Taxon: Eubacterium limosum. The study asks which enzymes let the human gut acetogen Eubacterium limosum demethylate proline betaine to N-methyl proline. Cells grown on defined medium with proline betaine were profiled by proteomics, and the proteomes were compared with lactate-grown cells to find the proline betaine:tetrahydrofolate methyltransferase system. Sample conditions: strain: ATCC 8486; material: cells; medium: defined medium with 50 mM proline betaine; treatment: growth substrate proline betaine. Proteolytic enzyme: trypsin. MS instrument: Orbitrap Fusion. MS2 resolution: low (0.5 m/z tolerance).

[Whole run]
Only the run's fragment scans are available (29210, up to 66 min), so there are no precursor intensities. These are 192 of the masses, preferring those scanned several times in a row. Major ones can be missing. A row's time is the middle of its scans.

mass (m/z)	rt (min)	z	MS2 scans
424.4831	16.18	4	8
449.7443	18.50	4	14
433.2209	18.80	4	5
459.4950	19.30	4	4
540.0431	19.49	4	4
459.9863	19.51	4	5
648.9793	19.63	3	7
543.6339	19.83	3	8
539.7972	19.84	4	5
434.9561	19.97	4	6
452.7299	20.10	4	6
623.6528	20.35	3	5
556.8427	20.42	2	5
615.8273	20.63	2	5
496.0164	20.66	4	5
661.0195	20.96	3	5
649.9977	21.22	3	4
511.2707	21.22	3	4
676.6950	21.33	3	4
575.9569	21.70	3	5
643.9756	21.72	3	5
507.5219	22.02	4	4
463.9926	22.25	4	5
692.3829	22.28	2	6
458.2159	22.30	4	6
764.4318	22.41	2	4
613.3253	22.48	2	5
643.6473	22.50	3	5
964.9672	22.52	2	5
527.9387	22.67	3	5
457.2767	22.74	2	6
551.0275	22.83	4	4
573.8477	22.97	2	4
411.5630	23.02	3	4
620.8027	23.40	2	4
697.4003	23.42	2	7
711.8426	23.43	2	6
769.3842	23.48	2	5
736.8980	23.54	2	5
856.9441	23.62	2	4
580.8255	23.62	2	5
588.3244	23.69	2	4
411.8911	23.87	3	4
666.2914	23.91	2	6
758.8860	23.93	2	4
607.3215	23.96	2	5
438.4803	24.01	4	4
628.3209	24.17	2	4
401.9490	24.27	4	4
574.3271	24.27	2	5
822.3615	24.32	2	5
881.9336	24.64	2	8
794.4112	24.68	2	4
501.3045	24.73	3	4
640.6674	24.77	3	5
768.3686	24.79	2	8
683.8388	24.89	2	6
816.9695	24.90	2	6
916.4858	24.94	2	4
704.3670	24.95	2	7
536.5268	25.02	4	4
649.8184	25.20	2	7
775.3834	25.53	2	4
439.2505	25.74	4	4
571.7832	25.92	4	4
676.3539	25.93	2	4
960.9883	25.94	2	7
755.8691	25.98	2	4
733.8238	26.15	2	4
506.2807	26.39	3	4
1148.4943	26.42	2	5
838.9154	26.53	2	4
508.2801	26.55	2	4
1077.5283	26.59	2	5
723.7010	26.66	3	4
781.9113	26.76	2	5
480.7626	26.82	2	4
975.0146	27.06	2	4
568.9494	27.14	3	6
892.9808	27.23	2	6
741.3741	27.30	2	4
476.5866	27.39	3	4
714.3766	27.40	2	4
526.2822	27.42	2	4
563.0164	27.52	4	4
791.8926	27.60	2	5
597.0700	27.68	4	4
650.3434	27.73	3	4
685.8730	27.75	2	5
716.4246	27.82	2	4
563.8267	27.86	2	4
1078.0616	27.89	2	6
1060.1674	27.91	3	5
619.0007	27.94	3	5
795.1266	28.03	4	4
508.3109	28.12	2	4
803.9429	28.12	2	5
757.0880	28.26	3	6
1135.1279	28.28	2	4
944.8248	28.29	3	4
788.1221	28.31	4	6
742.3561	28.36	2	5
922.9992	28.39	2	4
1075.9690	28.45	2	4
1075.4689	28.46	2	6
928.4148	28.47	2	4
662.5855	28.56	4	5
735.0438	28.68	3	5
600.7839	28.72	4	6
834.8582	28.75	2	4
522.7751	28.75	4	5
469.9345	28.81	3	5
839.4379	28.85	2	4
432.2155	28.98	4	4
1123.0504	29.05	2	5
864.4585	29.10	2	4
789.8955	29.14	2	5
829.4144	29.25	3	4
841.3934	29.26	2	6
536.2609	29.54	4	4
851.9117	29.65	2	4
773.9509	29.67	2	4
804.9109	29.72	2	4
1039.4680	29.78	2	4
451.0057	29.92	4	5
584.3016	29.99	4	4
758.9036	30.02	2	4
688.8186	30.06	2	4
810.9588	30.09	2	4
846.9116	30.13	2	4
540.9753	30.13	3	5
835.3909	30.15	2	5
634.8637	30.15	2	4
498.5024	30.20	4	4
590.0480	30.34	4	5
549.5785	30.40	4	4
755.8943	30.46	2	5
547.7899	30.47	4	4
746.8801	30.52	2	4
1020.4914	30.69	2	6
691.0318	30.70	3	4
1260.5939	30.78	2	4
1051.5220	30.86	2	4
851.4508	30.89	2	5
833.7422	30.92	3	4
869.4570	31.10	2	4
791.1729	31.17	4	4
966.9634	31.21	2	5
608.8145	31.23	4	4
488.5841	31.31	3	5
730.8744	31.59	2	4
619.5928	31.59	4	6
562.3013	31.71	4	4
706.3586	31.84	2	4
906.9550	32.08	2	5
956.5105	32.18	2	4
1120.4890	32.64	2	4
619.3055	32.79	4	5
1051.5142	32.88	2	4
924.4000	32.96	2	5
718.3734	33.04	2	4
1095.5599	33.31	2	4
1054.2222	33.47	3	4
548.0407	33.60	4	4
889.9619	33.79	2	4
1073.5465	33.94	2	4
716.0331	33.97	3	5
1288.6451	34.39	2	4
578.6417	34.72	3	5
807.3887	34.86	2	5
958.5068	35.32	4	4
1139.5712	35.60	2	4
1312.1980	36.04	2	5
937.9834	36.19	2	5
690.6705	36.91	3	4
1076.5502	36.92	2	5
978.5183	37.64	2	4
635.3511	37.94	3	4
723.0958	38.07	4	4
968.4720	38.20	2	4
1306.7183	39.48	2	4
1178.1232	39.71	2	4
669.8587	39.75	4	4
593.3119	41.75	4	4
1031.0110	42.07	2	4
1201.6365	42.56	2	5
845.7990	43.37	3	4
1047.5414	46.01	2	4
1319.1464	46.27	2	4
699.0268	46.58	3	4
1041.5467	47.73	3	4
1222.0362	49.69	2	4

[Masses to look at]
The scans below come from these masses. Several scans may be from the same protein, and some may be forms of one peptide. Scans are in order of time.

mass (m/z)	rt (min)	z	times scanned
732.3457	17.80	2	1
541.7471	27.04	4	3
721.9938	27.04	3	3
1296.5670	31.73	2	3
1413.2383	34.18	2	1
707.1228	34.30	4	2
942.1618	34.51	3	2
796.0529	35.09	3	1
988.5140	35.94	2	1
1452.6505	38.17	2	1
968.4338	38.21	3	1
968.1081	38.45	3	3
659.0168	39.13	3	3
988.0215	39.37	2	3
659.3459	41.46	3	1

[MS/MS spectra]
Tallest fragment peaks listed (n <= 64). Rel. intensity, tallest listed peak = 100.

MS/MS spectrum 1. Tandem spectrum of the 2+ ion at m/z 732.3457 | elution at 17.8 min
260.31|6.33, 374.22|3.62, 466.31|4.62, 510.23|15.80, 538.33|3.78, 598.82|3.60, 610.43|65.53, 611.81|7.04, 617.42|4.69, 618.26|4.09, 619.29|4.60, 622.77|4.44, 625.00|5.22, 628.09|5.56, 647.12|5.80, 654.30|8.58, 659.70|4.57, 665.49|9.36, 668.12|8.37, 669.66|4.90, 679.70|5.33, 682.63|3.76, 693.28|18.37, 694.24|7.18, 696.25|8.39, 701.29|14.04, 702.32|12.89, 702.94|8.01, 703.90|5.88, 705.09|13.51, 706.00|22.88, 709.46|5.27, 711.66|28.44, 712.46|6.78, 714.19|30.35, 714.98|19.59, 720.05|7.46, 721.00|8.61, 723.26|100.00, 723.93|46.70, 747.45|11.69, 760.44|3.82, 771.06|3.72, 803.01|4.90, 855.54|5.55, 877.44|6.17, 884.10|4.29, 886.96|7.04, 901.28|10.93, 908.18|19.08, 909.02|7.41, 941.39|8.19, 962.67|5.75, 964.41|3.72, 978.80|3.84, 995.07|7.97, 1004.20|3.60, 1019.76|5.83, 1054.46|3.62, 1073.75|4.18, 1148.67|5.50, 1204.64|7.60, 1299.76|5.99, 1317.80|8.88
Leading candidate: EDAEGSKEASAELK [99%]
From: Pyruvate:ferredoxin oxidoreductase (nifJ, A0AAC9W427)
Explained peaks:
y2 260.31
y7 747.45
y9 962.67
y10 1019.76
y10++ 510.23
y11 1148.67
y12++ 610.43
y13++ 668.12
b12 1204.64
b13-H2O 1299.76
b13 or y13-NH3 1317.80
precursor-H2O++ 723.26

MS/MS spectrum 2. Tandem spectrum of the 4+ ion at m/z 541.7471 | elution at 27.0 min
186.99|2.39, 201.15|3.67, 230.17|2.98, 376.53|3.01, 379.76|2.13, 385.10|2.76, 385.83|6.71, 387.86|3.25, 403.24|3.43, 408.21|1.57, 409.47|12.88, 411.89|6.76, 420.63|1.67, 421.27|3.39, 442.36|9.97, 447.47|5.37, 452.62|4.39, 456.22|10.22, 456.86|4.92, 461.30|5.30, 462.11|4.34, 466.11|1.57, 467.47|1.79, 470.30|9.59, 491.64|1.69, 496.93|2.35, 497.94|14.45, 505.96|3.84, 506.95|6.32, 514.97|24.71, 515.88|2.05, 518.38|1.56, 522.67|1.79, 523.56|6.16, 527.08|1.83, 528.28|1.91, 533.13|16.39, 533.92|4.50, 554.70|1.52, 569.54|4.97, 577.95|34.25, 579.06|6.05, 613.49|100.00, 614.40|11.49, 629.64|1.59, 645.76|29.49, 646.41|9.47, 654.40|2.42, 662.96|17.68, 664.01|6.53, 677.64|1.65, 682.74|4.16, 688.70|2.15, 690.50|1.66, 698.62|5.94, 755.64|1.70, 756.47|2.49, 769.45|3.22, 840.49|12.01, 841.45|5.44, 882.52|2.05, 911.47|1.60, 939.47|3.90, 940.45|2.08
Leading candidate: TQSHEADAVAC[Carbamidomethyl]GYWHLYR [99%]
From: Pyruvate:ferredoxin oxidoreductase (nifJ, A0AAC9W427)
Explained peaks:
y7++ 497.94
y8++ 577.95
y9++ 613.49
y9+++ 409.47
y10++ 662.96
y10+++ 442.36
y11++ 698.62
y16+++ 645.76
b2 230.17
b7 769.45
b8 840.49
b9 939.47
b9++ 470.30
b10++ 505.96
b8 isotope 841.45
b9 isotope 940.45

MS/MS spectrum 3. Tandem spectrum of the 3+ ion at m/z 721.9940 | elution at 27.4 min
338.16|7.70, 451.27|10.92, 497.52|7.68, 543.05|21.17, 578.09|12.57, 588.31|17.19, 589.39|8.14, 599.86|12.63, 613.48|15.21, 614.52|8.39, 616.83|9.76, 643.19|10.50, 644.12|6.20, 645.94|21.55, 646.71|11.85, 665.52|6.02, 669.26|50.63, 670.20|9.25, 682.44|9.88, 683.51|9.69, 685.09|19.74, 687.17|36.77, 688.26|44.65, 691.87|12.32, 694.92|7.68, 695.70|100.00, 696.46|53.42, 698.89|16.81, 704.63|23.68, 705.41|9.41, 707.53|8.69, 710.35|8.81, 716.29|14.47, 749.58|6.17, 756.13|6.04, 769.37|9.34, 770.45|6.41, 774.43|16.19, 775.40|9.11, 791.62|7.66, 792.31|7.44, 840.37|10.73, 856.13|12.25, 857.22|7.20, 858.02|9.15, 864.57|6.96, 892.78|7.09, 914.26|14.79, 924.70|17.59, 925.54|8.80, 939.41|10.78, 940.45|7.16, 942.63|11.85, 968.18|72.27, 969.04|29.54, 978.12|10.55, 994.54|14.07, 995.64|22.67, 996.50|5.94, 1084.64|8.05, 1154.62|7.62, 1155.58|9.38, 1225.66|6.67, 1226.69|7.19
Same neutral mass as scan 2, at another charge and at about the same time. The peaks in common include that scan's b7, b8, b9, y9++ and y16+++.
Leading candidate: TQSHEADAVAC[Carbamidomethyl]GYWHLYR [99%]
From: Pyruvate:ferredoxin oxidoreductase (nifJ, A0AAC9W427)
Explained peaks:
y2 338.16
y3 451.27
y4 588.31
y5 774.43
y7 994.54
y8 1154.62
y9 1225.66
y9++ 613.48
y12++ 756.13
y13++ 791.62
y14++ 856.13
y15++ 924.70
y15+++ 616.83
y16++ 968.18
y16+++ 645.94
y17+++ 688.26
b7 769.37
b8 840.37
b9 939.41
b13++ 695.70
b16++ 914.26
b17++ 995.64
b13-H2O++ or b13-NH3++ 687.17
precursor-H2O+++ 716.29
y4 isotope 589.39
y5 isotope 775.40
b9 isotope 940.45

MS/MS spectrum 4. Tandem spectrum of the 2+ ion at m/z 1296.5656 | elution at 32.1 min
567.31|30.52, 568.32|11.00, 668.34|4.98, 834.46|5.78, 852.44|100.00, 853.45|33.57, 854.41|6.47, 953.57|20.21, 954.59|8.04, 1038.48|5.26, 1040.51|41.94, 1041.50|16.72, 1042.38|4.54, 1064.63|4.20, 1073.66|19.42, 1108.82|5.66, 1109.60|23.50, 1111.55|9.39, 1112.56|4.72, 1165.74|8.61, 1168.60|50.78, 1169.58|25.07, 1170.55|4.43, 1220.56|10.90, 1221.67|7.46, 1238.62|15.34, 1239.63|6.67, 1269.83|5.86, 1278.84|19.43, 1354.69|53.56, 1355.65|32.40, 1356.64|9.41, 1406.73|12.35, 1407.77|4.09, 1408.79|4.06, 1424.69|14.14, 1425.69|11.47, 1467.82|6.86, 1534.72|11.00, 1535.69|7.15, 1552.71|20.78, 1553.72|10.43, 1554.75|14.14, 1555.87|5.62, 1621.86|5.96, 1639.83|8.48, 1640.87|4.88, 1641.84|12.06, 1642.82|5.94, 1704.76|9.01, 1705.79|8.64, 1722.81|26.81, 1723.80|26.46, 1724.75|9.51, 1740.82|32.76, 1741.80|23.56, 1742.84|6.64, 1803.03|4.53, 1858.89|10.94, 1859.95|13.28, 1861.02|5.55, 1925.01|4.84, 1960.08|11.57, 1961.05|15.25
Leading candidate: MMIAN[Deamidated]ATGC[Carbamidomethyl]SSIWGASTPSTPYC[Carbamidomethyl]K [80%]
From: Pyruvate:ferredoxin oxidoreductase (nifJ, A0AAC9W427), if the peptide is right
Explained peaks:
y4 567.31
y5 668.34
y7 852.44
y8 953.57
y9 1040.51
y10 1111.55
y11 1168.60
y12 1354.69
y13 1467.82
y14 1554.75
y15 1641.84
y17 1858.89
y18 1960.08
y20++ 1073.66
y22++ 1165.74
b10 1038.48
b12 1238.62
b13 1424.69
b15 1552.71
b16 1639.83
b17 1740.82
b19 1925.01
y7-H2O 834.46
y20-H2O++ 1064.63
b12-H2O 1220.56
b13-H2O 1406.73
b15-H2O 1534.72
b16-H2O 1621.86
b17-H2O 1722.81
y4 isotope 568.32
y7 isotope 853.45
y8 isotope 954.59
y9 isotope 1041.50
y10 isotope 1112.56
y11 isotope 1169.58
b12 isotope 1239.63
y12 isotope 1355.65
b13 isotope 1425.69
b15 isotope 1553.72
y14 isotope 1555.87
b16 isotope 1640.87
y15 isotope 1642.82
b17 isotope 1741.80
y17 isotope 1859.95
y18 isotope 1961.05

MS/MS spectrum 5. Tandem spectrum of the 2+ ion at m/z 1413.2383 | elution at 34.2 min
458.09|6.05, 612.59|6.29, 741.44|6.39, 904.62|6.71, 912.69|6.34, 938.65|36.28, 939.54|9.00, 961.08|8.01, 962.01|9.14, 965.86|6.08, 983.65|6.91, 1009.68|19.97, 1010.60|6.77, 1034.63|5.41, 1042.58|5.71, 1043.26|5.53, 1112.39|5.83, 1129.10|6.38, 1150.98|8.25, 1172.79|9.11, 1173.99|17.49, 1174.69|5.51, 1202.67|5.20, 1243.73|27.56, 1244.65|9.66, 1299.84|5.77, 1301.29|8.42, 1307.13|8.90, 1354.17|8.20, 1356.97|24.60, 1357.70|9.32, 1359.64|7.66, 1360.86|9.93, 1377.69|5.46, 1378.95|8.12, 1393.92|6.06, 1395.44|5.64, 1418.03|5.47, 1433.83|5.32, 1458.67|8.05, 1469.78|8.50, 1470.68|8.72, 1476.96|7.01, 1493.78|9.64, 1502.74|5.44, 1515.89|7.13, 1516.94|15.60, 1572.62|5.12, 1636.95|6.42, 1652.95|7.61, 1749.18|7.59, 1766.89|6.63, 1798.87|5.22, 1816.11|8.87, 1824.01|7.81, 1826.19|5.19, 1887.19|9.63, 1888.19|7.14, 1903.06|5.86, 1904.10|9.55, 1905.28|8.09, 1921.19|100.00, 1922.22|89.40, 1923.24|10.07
Leading candidate: VLQEAEAYPGPSLIIAYAPC[Carbamidomethyl]INHGIK picked at isotope +1 [90%]
From: Pyruvate:ferredoxin oxidoreductase (nifJ, A0AAC9W427)
Explained peaks:
y8 938.65
y9 1009.68
y10 1172.79
y11 1243.73
y12 1356.97
y13 1469.78
y17 1824.01
y17++ 912.69
y18 1921.19
y18++ 961.08
y24++ 1307.13
b7 741.44
b8 904.62
b17 1816.11
b18 1887.19
y16-H2O 1749.18
y18-NH3 1904.10
b9-H2O 983.65
y8 isotope 939.54
y9 isotope 1010.60
y11 isotope 1244.65
y13 isotope 1470.68
b18 isotope 1888.19
y18-NH3 isotope 1905.28
y18 isotope 1922.22

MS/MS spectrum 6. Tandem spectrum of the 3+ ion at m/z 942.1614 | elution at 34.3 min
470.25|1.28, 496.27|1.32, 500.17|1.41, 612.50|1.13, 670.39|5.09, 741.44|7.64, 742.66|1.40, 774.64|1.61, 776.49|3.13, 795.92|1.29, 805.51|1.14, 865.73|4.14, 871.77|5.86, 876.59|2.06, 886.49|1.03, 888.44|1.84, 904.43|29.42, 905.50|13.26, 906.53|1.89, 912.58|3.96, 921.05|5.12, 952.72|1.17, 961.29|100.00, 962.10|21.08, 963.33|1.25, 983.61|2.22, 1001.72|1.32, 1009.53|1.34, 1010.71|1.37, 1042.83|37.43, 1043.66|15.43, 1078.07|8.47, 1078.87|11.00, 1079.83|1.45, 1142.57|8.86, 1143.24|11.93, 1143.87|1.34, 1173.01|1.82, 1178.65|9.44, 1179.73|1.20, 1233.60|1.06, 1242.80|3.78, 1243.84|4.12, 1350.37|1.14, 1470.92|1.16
Leading candidate: VLQEAEAYPGPSLIIAYAPC[Carbamidomethyl]INHGIK [90%]
From: Pyruvate:ferredoxin oxidoreductase (nifJ, A0AAC9W427)
Explained peaks:
y11 1243.84
y17++ 912.58
y18++ 961.29
y19++ 1042.83
y20++ 1078.07
y21++ 1142.57
y24+++ 871.77
b6 670.39
b7 741.44
b8 904.43
y24-H2O+++ 865.73
a8 876.59
b8 isotope 905.50

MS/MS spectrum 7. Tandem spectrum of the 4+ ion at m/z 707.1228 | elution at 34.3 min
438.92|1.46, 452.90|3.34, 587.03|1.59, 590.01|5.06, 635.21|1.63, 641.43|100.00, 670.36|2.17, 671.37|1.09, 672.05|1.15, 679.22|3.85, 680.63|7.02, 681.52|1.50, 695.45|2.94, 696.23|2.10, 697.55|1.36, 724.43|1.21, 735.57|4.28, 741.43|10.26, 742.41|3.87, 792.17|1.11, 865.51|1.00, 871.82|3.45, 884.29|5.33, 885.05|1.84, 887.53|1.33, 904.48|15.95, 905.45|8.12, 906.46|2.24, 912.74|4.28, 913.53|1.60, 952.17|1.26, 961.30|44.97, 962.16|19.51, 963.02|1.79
Leading candidate: VLQEAEAYPGPSLIIAYAPC[Carbamidomethyl]INHGIK picked at isotope +1 [90%]
From: Pyruvate:ferredoxin oxidoreductase (nifJ, A0AAC9W427)
Explained peaks:
y16++ 884.29
y16+++ 590.01
y17++ 912.74
y18++ 961.30
y18+++ 641.43
y24+++ 871.82
b6 670.36
b7 741.43
b8 904.48
b6 isotope 671.37
b7 isotope 742.41
b8 isotope 905.45

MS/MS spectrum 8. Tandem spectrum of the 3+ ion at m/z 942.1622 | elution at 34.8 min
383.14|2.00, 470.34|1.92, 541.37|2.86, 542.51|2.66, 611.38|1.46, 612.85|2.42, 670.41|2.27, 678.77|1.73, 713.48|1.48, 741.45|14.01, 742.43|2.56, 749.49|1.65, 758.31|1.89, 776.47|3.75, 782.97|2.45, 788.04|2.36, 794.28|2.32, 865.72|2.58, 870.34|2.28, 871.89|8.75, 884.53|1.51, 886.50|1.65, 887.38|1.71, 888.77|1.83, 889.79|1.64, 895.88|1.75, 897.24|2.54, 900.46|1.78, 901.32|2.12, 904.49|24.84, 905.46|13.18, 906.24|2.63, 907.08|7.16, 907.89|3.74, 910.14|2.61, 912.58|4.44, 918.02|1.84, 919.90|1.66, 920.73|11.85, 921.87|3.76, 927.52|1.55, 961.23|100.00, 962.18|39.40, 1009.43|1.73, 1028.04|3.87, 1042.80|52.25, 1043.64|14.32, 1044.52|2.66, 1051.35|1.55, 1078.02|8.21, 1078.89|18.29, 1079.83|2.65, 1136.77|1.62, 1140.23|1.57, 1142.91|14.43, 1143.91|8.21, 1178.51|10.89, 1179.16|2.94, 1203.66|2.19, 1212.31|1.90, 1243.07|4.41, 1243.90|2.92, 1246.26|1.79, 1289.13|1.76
The same precursor as scan 6 and at about the same time. Recurring here: scan 6's b7, b8, y17++, y18++, y19++, y20++, y21++ and y24+++.
Leading candidate: VLQEAEAYPGPSLIIAYAPC[Carbamidomethyl]INHGIK [90%]
From: Pyruvate:ferredoxin oxidoreductase (nifJ, A0AAC9W427)
Explained peaks:
y17++ 912.58
y18++ 961.23
y19++ 1042.80
y20++ 1078.02
y21++ 1142.91
y22++ 1178.51
y24+++ 871.89
b5 541.37
b6 670.41
b7 741.45
b8 904.49
b7 isotope 742.43
b8 isotope 905.46

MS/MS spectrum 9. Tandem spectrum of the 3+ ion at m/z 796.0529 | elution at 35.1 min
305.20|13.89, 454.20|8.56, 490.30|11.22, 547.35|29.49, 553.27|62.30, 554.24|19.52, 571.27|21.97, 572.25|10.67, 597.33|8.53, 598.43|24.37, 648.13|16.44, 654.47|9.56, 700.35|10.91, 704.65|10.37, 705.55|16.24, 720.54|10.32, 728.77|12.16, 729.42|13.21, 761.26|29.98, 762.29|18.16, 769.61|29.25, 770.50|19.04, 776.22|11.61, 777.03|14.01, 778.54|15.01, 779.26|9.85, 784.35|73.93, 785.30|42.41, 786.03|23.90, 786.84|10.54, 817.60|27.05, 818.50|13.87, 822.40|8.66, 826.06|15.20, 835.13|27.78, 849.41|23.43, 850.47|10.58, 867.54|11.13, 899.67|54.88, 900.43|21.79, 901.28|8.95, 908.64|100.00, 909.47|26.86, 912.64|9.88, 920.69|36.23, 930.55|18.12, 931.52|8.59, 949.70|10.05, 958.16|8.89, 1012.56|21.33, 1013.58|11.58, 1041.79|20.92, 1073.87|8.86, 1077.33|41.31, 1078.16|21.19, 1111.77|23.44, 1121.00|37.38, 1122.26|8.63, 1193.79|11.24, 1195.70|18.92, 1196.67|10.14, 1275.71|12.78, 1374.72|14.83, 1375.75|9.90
Leading candidate: EDINVFVLDTEVYSNTGGQASK [99%]
From: Pyruvate:ferredoxin oxidoreductase (nifJ, A0AAC9W427)
Explained peaks:
y3 305.20
y5 490.30
y6 547.35
y9 849.41
y10 1012.56
y14++ 728.77
y16++ 835.13
y17++ 908.64
y18++ 958.16
b5 571.27
b7 817.60
b8 930.55
b11 1275.71
b12 1374.72
b13++ 769.61
b16++ 920.69
b19++ 1041.79
b20++ 1077.33
b21++ 1121.00
y17-H2O++ 899.67
b4-H2O 454.20
b5-H2O 553.27
b6-H2O 700.35
b8-H2O 912.64
y11 or b21-H2O++ 1111.77
b5-H2O isotope 554.24
b5 isotope 572.25
b7 isotope 818.50
y9 isotope 850.47
b8 isotope 931.52
y10 isotope 1013.58
b12 isotope 1375.75

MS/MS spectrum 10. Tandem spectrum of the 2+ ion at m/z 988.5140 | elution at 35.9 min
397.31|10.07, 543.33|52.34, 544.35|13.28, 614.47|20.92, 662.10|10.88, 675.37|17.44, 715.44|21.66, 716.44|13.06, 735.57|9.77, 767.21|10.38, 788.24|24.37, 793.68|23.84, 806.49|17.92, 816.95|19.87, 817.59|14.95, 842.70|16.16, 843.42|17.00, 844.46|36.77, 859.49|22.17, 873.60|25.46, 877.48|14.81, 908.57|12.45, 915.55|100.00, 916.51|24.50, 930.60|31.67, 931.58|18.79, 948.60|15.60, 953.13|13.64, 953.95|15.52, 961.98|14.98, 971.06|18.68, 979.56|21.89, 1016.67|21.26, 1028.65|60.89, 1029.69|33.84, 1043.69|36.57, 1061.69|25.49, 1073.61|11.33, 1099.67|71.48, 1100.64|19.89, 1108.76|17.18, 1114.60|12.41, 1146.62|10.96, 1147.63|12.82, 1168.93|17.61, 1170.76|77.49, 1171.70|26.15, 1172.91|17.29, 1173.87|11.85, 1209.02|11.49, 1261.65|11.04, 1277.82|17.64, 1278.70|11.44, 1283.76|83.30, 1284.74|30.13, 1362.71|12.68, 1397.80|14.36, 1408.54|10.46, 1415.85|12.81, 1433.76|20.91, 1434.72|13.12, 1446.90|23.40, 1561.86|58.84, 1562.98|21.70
Leading candidate: ETLAN[Deamidated]YLAAIAETAPEAVK [98%]
From: Pyruvate:ferredoxin oxidoreductase (nifJ, A0AAC9W427)
Explained peaks:
y5 543.33
y6 614.47
y7 715.44
y8 844.46
y9 915.55
y10 1028.65
y11 1099.67
y12 1170.76
y13 1283.76
y14 1446.90
y15 1561.86
y16++ 816.95
y17++ 873.60
b7 806.49
b8 877.48
b9 948.60
b10 1061.69
b12 1261.65
b13 1362.71
b14 1433.76
b4-H2O 397.31
b6-H2O 675.37
b8-H2O 859.49
b9-H2O 930.60
b10-H2O 1043.69
b11-H2O 1114.60
b14-H2O 1415.85
precursor-H2O++ 979.56
y5 isotope 544.35
y7 isotope 716.44
y9 isotope 916.51
b9-H2O isotope 931.58
y10 isotope 1029.69
y11 isotope 1100.64
y12 isotope 1171.70
y13 isotope 1284.74
b14 isotope 1434.72
y15 isotope 1562.98

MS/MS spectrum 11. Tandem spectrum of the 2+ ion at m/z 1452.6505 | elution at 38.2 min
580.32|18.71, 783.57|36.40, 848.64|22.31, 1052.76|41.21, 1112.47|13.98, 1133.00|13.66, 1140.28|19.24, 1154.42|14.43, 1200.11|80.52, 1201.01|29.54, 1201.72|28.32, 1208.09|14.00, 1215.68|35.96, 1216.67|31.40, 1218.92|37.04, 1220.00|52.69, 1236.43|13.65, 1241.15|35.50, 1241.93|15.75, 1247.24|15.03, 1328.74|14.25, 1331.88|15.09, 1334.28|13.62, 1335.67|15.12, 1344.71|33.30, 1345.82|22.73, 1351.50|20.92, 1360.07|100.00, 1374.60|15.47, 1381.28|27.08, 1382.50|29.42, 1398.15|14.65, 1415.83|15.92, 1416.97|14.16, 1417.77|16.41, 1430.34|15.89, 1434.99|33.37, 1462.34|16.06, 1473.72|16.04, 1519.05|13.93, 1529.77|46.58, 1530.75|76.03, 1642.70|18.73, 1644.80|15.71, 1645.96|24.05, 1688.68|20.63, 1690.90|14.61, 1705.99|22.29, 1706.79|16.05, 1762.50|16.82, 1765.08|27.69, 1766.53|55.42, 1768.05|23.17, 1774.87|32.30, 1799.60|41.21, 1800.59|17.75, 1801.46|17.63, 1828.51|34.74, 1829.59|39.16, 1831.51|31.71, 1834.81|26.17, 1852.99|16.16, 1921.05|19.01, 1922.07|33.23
Leading candidate: GQGPAWAN[Deamidated]SLFEDNAEYGFGMLQASNK picked at isotope +1 [75%]; or GQGPAWANSLFEDN[Deamidated]AEYGFGMLQASNK picked at isotope +1 [10%]
From: Pyruvate:ferredoxin oxidoreductase (nifJ, A0AAC9W427)
Explained peaks under the best match:
y8 848.64
y10 1052.76
y11 1215.68
y12 1344.71
y13 1415.83
y14 1529.77
y15 1644.80
y17 1921.05
y22++ 1247.24
y25++ 1360.07
b8 783.57
b13 1374.60
b16 1688.68
b6-NH3 580.32
b17-NH3 1834.81
y11 isotope 1216.67
y12 isotope 1345.82
y13 isotope 1416.97

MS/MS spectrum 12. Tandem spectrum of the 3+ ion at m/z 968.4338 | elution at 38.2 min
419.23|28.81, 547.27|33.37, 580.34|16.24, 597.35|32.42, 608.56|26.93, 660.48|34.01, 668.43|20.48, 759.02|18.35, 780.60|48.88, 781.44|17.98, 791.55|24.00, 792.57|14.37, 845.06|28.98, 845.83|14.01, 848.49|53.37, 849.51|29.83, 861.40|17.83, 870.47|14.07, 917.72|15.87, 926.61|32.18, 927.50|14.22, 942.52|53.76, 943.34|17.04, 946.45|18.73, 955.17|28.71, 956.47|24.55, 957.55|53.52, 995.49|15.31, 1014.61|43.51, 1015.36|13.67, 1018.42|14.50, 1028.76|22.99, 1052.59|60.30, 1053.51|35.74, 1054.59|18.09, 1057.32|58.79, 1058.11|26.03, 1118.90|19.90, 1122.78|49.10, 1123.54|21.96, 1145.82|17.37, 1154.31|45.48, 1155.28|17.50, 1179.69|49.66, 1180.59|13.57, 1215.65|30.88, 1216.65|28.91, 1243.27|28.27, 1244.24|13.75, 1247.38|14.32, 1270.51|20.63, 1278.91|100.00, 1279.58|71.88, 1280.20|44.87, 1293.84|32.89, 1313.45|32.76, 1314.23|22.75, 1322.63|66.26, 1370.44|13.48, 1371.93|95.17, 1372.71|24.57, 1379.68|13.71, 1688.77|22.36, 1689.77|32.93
Leading candidate: GQGPAWAN[Deamidated]SLFEDNAEYGFGMLQASNK [60%]; or GQGPAWANSLFEDN[Deamidated]AEYGFGMLQASNK [25%]
Localization is not certain.
From: Pyruvate:ferredoxin oxidoreductase (nifJ, A0AAC9W427)
Explained peaks under the best match:
y4 419.23
y5 547.27
y6 660.48
y7 791.55
y8 848.49
y9 995.49
y10 1052.59
y11 1215.65
y11++ 608.56
y20++ 1118.90
y21++ 1154.31
y22++ 1247.38
b6 597.35
b7 668.43
b9 870.47
b15++ 780.60
b16 1688.77
b16++ 845.06
b17++ 926.61
b18++ 955.17
b19++ 1028.76
b20++ 1057.32
b21++ 1122.78
b23++ 1243.27
b24++ 1278.91
b6-NH3 580.34
b17-H2O++ 917.72
b26-H2O++ 1370.44
y7 isotope 792.57
y8 isotope 849.51
y10 isotope 1053.51
y11 isotope 1216.65

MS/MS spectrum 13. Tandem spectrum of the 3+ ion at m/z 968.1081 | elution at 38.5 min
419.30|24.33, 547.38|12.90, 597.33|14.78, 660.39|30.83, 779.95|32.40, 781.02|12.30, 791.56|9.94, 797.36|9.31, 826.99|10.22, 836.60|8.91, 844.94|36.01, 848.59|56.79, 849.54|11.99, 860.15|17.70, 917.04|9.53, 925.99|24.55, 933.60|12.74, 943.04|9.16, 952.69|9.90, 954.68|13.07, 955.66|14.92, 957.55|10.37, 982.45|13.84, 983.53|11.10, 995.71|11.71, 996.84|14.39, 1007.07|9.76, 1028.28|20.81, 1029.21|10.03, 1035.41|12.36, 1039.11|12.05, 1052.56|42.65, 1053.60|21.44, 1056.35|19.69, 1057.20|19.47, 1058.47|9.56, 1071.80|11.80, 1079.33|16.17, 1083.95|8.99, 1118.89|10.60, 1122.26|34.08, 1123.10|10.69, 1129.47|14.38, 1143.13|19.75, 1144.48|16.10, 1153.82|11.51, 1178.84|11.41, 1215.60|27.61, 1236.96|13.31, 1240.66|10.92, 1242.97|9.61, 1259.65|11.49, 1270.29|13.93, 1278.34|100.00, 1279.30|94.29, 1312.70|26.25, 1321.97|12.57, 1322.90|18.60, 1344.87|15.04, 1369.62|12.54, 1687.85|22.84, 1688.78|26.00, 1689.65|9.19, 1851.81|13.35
Leading candidate: GQGPAWANSLFEDNAEYGFGMLQASNK [90%]
From: Pyruvate:ferredoxin oxidoreductase (nifJ, A0AAC9W427)
Explained peaks:
y4 419.30
y5 547.38
y6 660.39
y7 791.56
y8 848.59
y9 995.71
y10 1052.56
y11 1215.60
y21++ 1153.82
b6 597.33
b10 982.45
b11 1129.47
b15++ 779.95
b16 1687.85
b17++ 925.99
b18++ 954.68
b19++ 1028.28
b21++ 1122.26
b22++ 1178.84
b24++ 1278.34
b12-H2O 1240.66
b17-H2O++ 917.04
b25-H2O++ 1312.70
b26-H2O++ 1369.62
y8 isotope 849.54
b10 isotope 983.53
y10 isotope 1053.60
b16 isotope 1688.78

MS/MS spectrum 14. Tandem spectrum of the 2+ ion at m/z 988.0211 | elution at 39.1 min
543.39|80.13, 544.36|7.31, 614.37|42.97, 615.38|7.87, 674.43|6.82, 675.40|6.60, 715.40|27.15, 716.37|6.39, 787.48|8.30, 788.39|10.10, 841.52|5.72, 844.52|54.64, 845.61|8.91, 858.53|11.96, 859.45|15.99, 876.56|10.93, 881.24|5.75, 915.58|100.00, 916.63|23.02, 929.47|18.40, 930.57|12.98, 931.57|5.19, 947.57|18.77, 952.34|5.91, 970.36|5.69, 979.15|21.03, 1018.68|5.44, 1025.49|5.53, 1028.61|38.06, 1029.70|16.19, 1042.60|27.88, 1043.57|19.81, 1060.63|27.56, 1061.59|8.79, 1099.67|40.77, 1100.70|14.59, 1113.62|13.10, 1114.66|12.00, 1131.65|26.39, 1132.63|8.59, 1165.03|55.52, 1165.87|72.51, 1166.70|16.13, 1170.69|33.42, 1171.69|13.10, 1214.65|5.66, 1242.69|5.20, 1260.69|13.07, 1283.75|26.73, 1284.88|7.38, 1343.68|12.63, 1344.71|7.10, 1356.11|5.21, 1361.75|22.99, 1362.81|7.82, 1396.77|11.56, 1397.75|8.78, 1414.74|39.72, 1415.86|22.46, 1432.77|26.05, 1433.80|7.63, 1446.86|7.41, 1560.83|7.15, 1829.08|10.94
Against scan 10, the neutral mass is about 0.99 Da lighter. Recurring here: scan 10's y7, y8, y9, y10, y11, y12, y13 and y14.
Leading candidate: ETLANYLAAIAETAPEAVK [99%]
From: Pyruvate:ferredoxin oxidoreductase (nifJ, A0AAC9W427)
Explained peaks:
y5 543.39
y6 614.37
y7 715.40
y8 844.52
y9 915.58
y10 1028.61
y11 1099.67
y12 1170.69
y13 1283.75
y14 1446.86
y15 1560.83
b8 876.56
b9 947.57
b10 1060.63
b11 1131.65
b12 1260.69
b13 1361.75
b14 1432.77
b18 1829.08
b6-H2O 674.43
b7-H2O 787.48
b7-NH3 788.39
b8-H2O 858.53
b8-NH3 859.45
b9-H2O 929.47
b10-H2O 1042.60
b11-H2O 1113.62
b12-H2O 1242.69
b13-H2O 1343.68
b14-H2O 1414.74
precursor-H2O++ 979.15
y5 isotope 544.36
y6 isotope 615.38
y7 isotope 716.37
y8 isotope 845.61
y9 isotope 916.63
b9-H2O isotope 930.57
y10 isotope 1029.70
b10 isotope 1061.59
y11 isotope 1100.70
b11 isotope 1132.63
y12 isotope 1171.69
y13 isotope 1284.88
b13 isotope 1362.81
b14-H2O isotope 1415.86
b14 isotope 1433.80

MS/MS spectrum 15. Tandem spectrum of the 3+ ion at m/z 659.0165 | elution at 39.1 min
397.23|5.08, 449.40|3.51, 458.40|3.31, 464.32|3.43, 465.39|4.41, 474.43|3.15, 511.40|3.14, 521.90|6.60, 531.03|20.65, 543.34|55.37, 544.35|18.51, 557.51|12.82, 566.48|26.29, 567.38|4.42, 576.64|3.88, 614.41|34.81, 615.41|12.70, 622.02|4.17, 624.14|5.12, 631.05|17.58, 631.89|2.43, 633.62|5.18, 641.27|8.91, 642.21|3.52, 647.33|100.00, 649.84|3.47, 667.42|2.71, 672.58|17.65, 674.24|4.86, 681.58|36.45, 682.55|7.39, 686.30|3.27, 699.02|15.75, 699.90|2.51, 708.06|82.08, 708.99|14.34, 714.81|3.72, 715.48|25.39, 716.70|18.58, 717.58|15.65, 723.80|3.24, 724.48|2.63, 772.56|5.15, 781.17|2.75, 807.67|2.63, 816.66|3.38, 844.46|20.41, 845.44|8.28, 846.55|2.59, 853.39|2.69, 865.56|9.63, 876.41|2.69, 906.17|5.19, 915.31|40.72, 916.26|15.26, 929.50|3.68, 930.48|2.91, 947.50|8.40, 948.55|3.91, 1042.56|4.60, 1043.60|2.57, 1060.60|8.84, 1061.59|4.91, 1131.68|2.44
The same neutral mass as scan 14, at another charge and at about the same time. The peaks in common include that scan's b8, b9, b10, b11, y5, y6, y7 and y8.
Leading candidate: ETLANYLAAIAETAPEAVK [99%]
From: Pyruvate:ferredoxin oxidoreductase (nifJ, A0AAC9W427)
Explained peaks:
y5 543.34
y6 614.41
y7 715.48
y8 844.46
y9++ 458.40
y16++ 816.66
b8 876.41
b9 947.50
b10 1060.60
b10++ 531.03
b11 1131.68
b11++ 566.48
b12++ 631.05
b13++ 681.58
b17++ 865.56
b18++ 915.31
b4-H2O 397.23
b9-H2O 929.50
b10-H2O 1042.56
b11-H2O++ 557.51
b13-H2O++ 672.58
b14-H2O++ 708.06
y5 isotope 544.35
y6 isotope 615.41
y8 isotope 845.44
b9 isotope 948.55
b10 isotope 1061.59

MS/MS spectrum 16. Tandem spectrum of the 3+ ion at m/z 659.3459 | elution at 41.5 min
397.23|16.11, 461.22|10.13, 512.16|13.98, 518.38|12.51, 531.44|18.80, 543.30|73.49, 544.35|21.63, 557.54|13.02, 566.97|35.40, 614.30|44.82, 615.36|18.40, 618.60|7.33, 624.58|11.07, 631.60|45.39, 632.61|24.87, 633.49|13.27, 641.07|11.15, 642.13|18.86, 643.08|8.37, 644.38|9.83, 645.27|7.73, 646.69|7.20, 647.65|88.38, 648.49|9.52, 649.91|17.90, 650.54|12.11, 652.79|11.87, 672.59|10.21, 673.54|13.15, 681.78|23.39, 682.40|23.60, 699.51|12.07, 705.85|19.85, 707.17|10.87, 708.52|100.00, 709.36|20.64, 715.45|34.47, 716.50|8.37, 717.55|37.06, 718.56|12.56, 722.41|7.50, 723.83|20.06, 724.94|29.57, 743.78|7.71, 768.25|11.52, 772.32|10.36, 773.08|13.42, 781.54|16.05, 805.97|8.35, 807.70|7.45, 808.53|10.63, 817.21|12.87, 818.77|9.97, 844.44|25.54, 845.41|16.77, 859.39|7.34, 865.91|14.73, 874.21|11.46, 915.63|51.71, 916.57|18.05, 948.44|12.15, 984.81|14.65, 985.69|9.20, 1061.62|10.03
The same neutral mass as scan 10, in a different charge state, but 6 min later. The peaks in common include scan 10's b9, b10, y5, y6, y7, y8 and y16++.
Leading candidate: ETLAN[Deamidated]YLAAIAETAPEAVK [98%]
From: Pyruvate:ferredoxin oxidoreductase (nifJ, A0AAC9W427)
Explained peaks:
y5 543.30
y6 614.30
y7 715.45
y8 844.44
y14++ 723.83
y15++ 781.54
y16++ 817.21
b9 948.44
b10 1061.62
b10++ 531.44
b11++ 566.97
b12++ 631.60
b13++ 681.78
b14++ 717.55
b17++ 865.91
b18++ 915.63
b4-H2O 397.23
b8-H2O 859.39
b14-H2O++ 708.52
y5 isotope 544.35
y6 isotope 615.36
y7 isotope 716.50
y8 isotope 845.41

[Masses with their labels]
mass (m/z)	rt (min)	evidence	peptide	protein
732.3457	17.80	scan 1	EDAEGSKEASAELK	nifJ
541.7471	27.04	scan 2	TQSHEADAVAC[Carbamidomethyl]GYWHLYR	nifJ
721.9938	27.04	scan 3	TQSHEADAVAC[Carbamidomethyl]GYWHLYR	nifJ
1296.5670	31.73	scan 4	MMIAN[Deamidated]ATGC[Carbamidomethyl]SSIWGASTPSTPYC[Carbamidomethyl]K (uncertain)	nifJ, if the peptide is right
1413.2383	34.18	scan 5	VLQEAEAYPGPSLIIAYAPC[Carbamidomethyl]INHGIK picked at isotope +1	nifJ
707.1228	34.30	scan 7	VLQEAEAYPGPSLIIAYAPC[Carbamidomethyl]INHGIK picked at isotope +1	nifJ
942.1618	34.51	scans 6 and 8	VLQEAEAYPGPSLIIAYAPC[Carbamidomethyl]INHGIK	nifJ
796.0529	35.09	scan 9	EDINVFVLDTEVYSNTGGQASK	nifJ
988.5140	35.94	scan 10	ETLAN[Deamidated]YLAAIAETAPEAVK	nifJ
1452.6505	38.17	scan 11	GQGPAWAN[Deamidated]SLFEDNAEYGFGMLQASNK picked at isotope +1 (uncertain)	nifJ
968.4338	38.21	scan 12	GQGPAWAN[Deamidated]SLFEDNAEYGFGMLQASNK (site uncertain)	nifJ
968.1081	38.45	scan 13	GQGPAWANSLFEDNAEYGFGMLQASNK	nifJ
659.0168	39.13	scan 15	ETLANYLAAIAETAPEAVK	nifJ
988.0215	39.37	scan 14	ETLANYLAAIAETAPEAVK	nifJ
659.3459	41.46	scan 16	ETLAN[Deamidated]YLAAIAETAPEAVK	nifJ

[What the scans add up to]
- Scans 1, 2, 3, 5, 6, 7, 8, 9, 10, 11, 12, 13, 14, 15 and 16: 6 peptides of Pyruvate:ferredoxin oxidoreductase (nifJ, A0AAC9W427). These scans cover residues 860-886, 889-907, 918-931, 988-1009, 1058-1083 and 1089-1106 of its 1178 residues. Scan 4 may belong here too.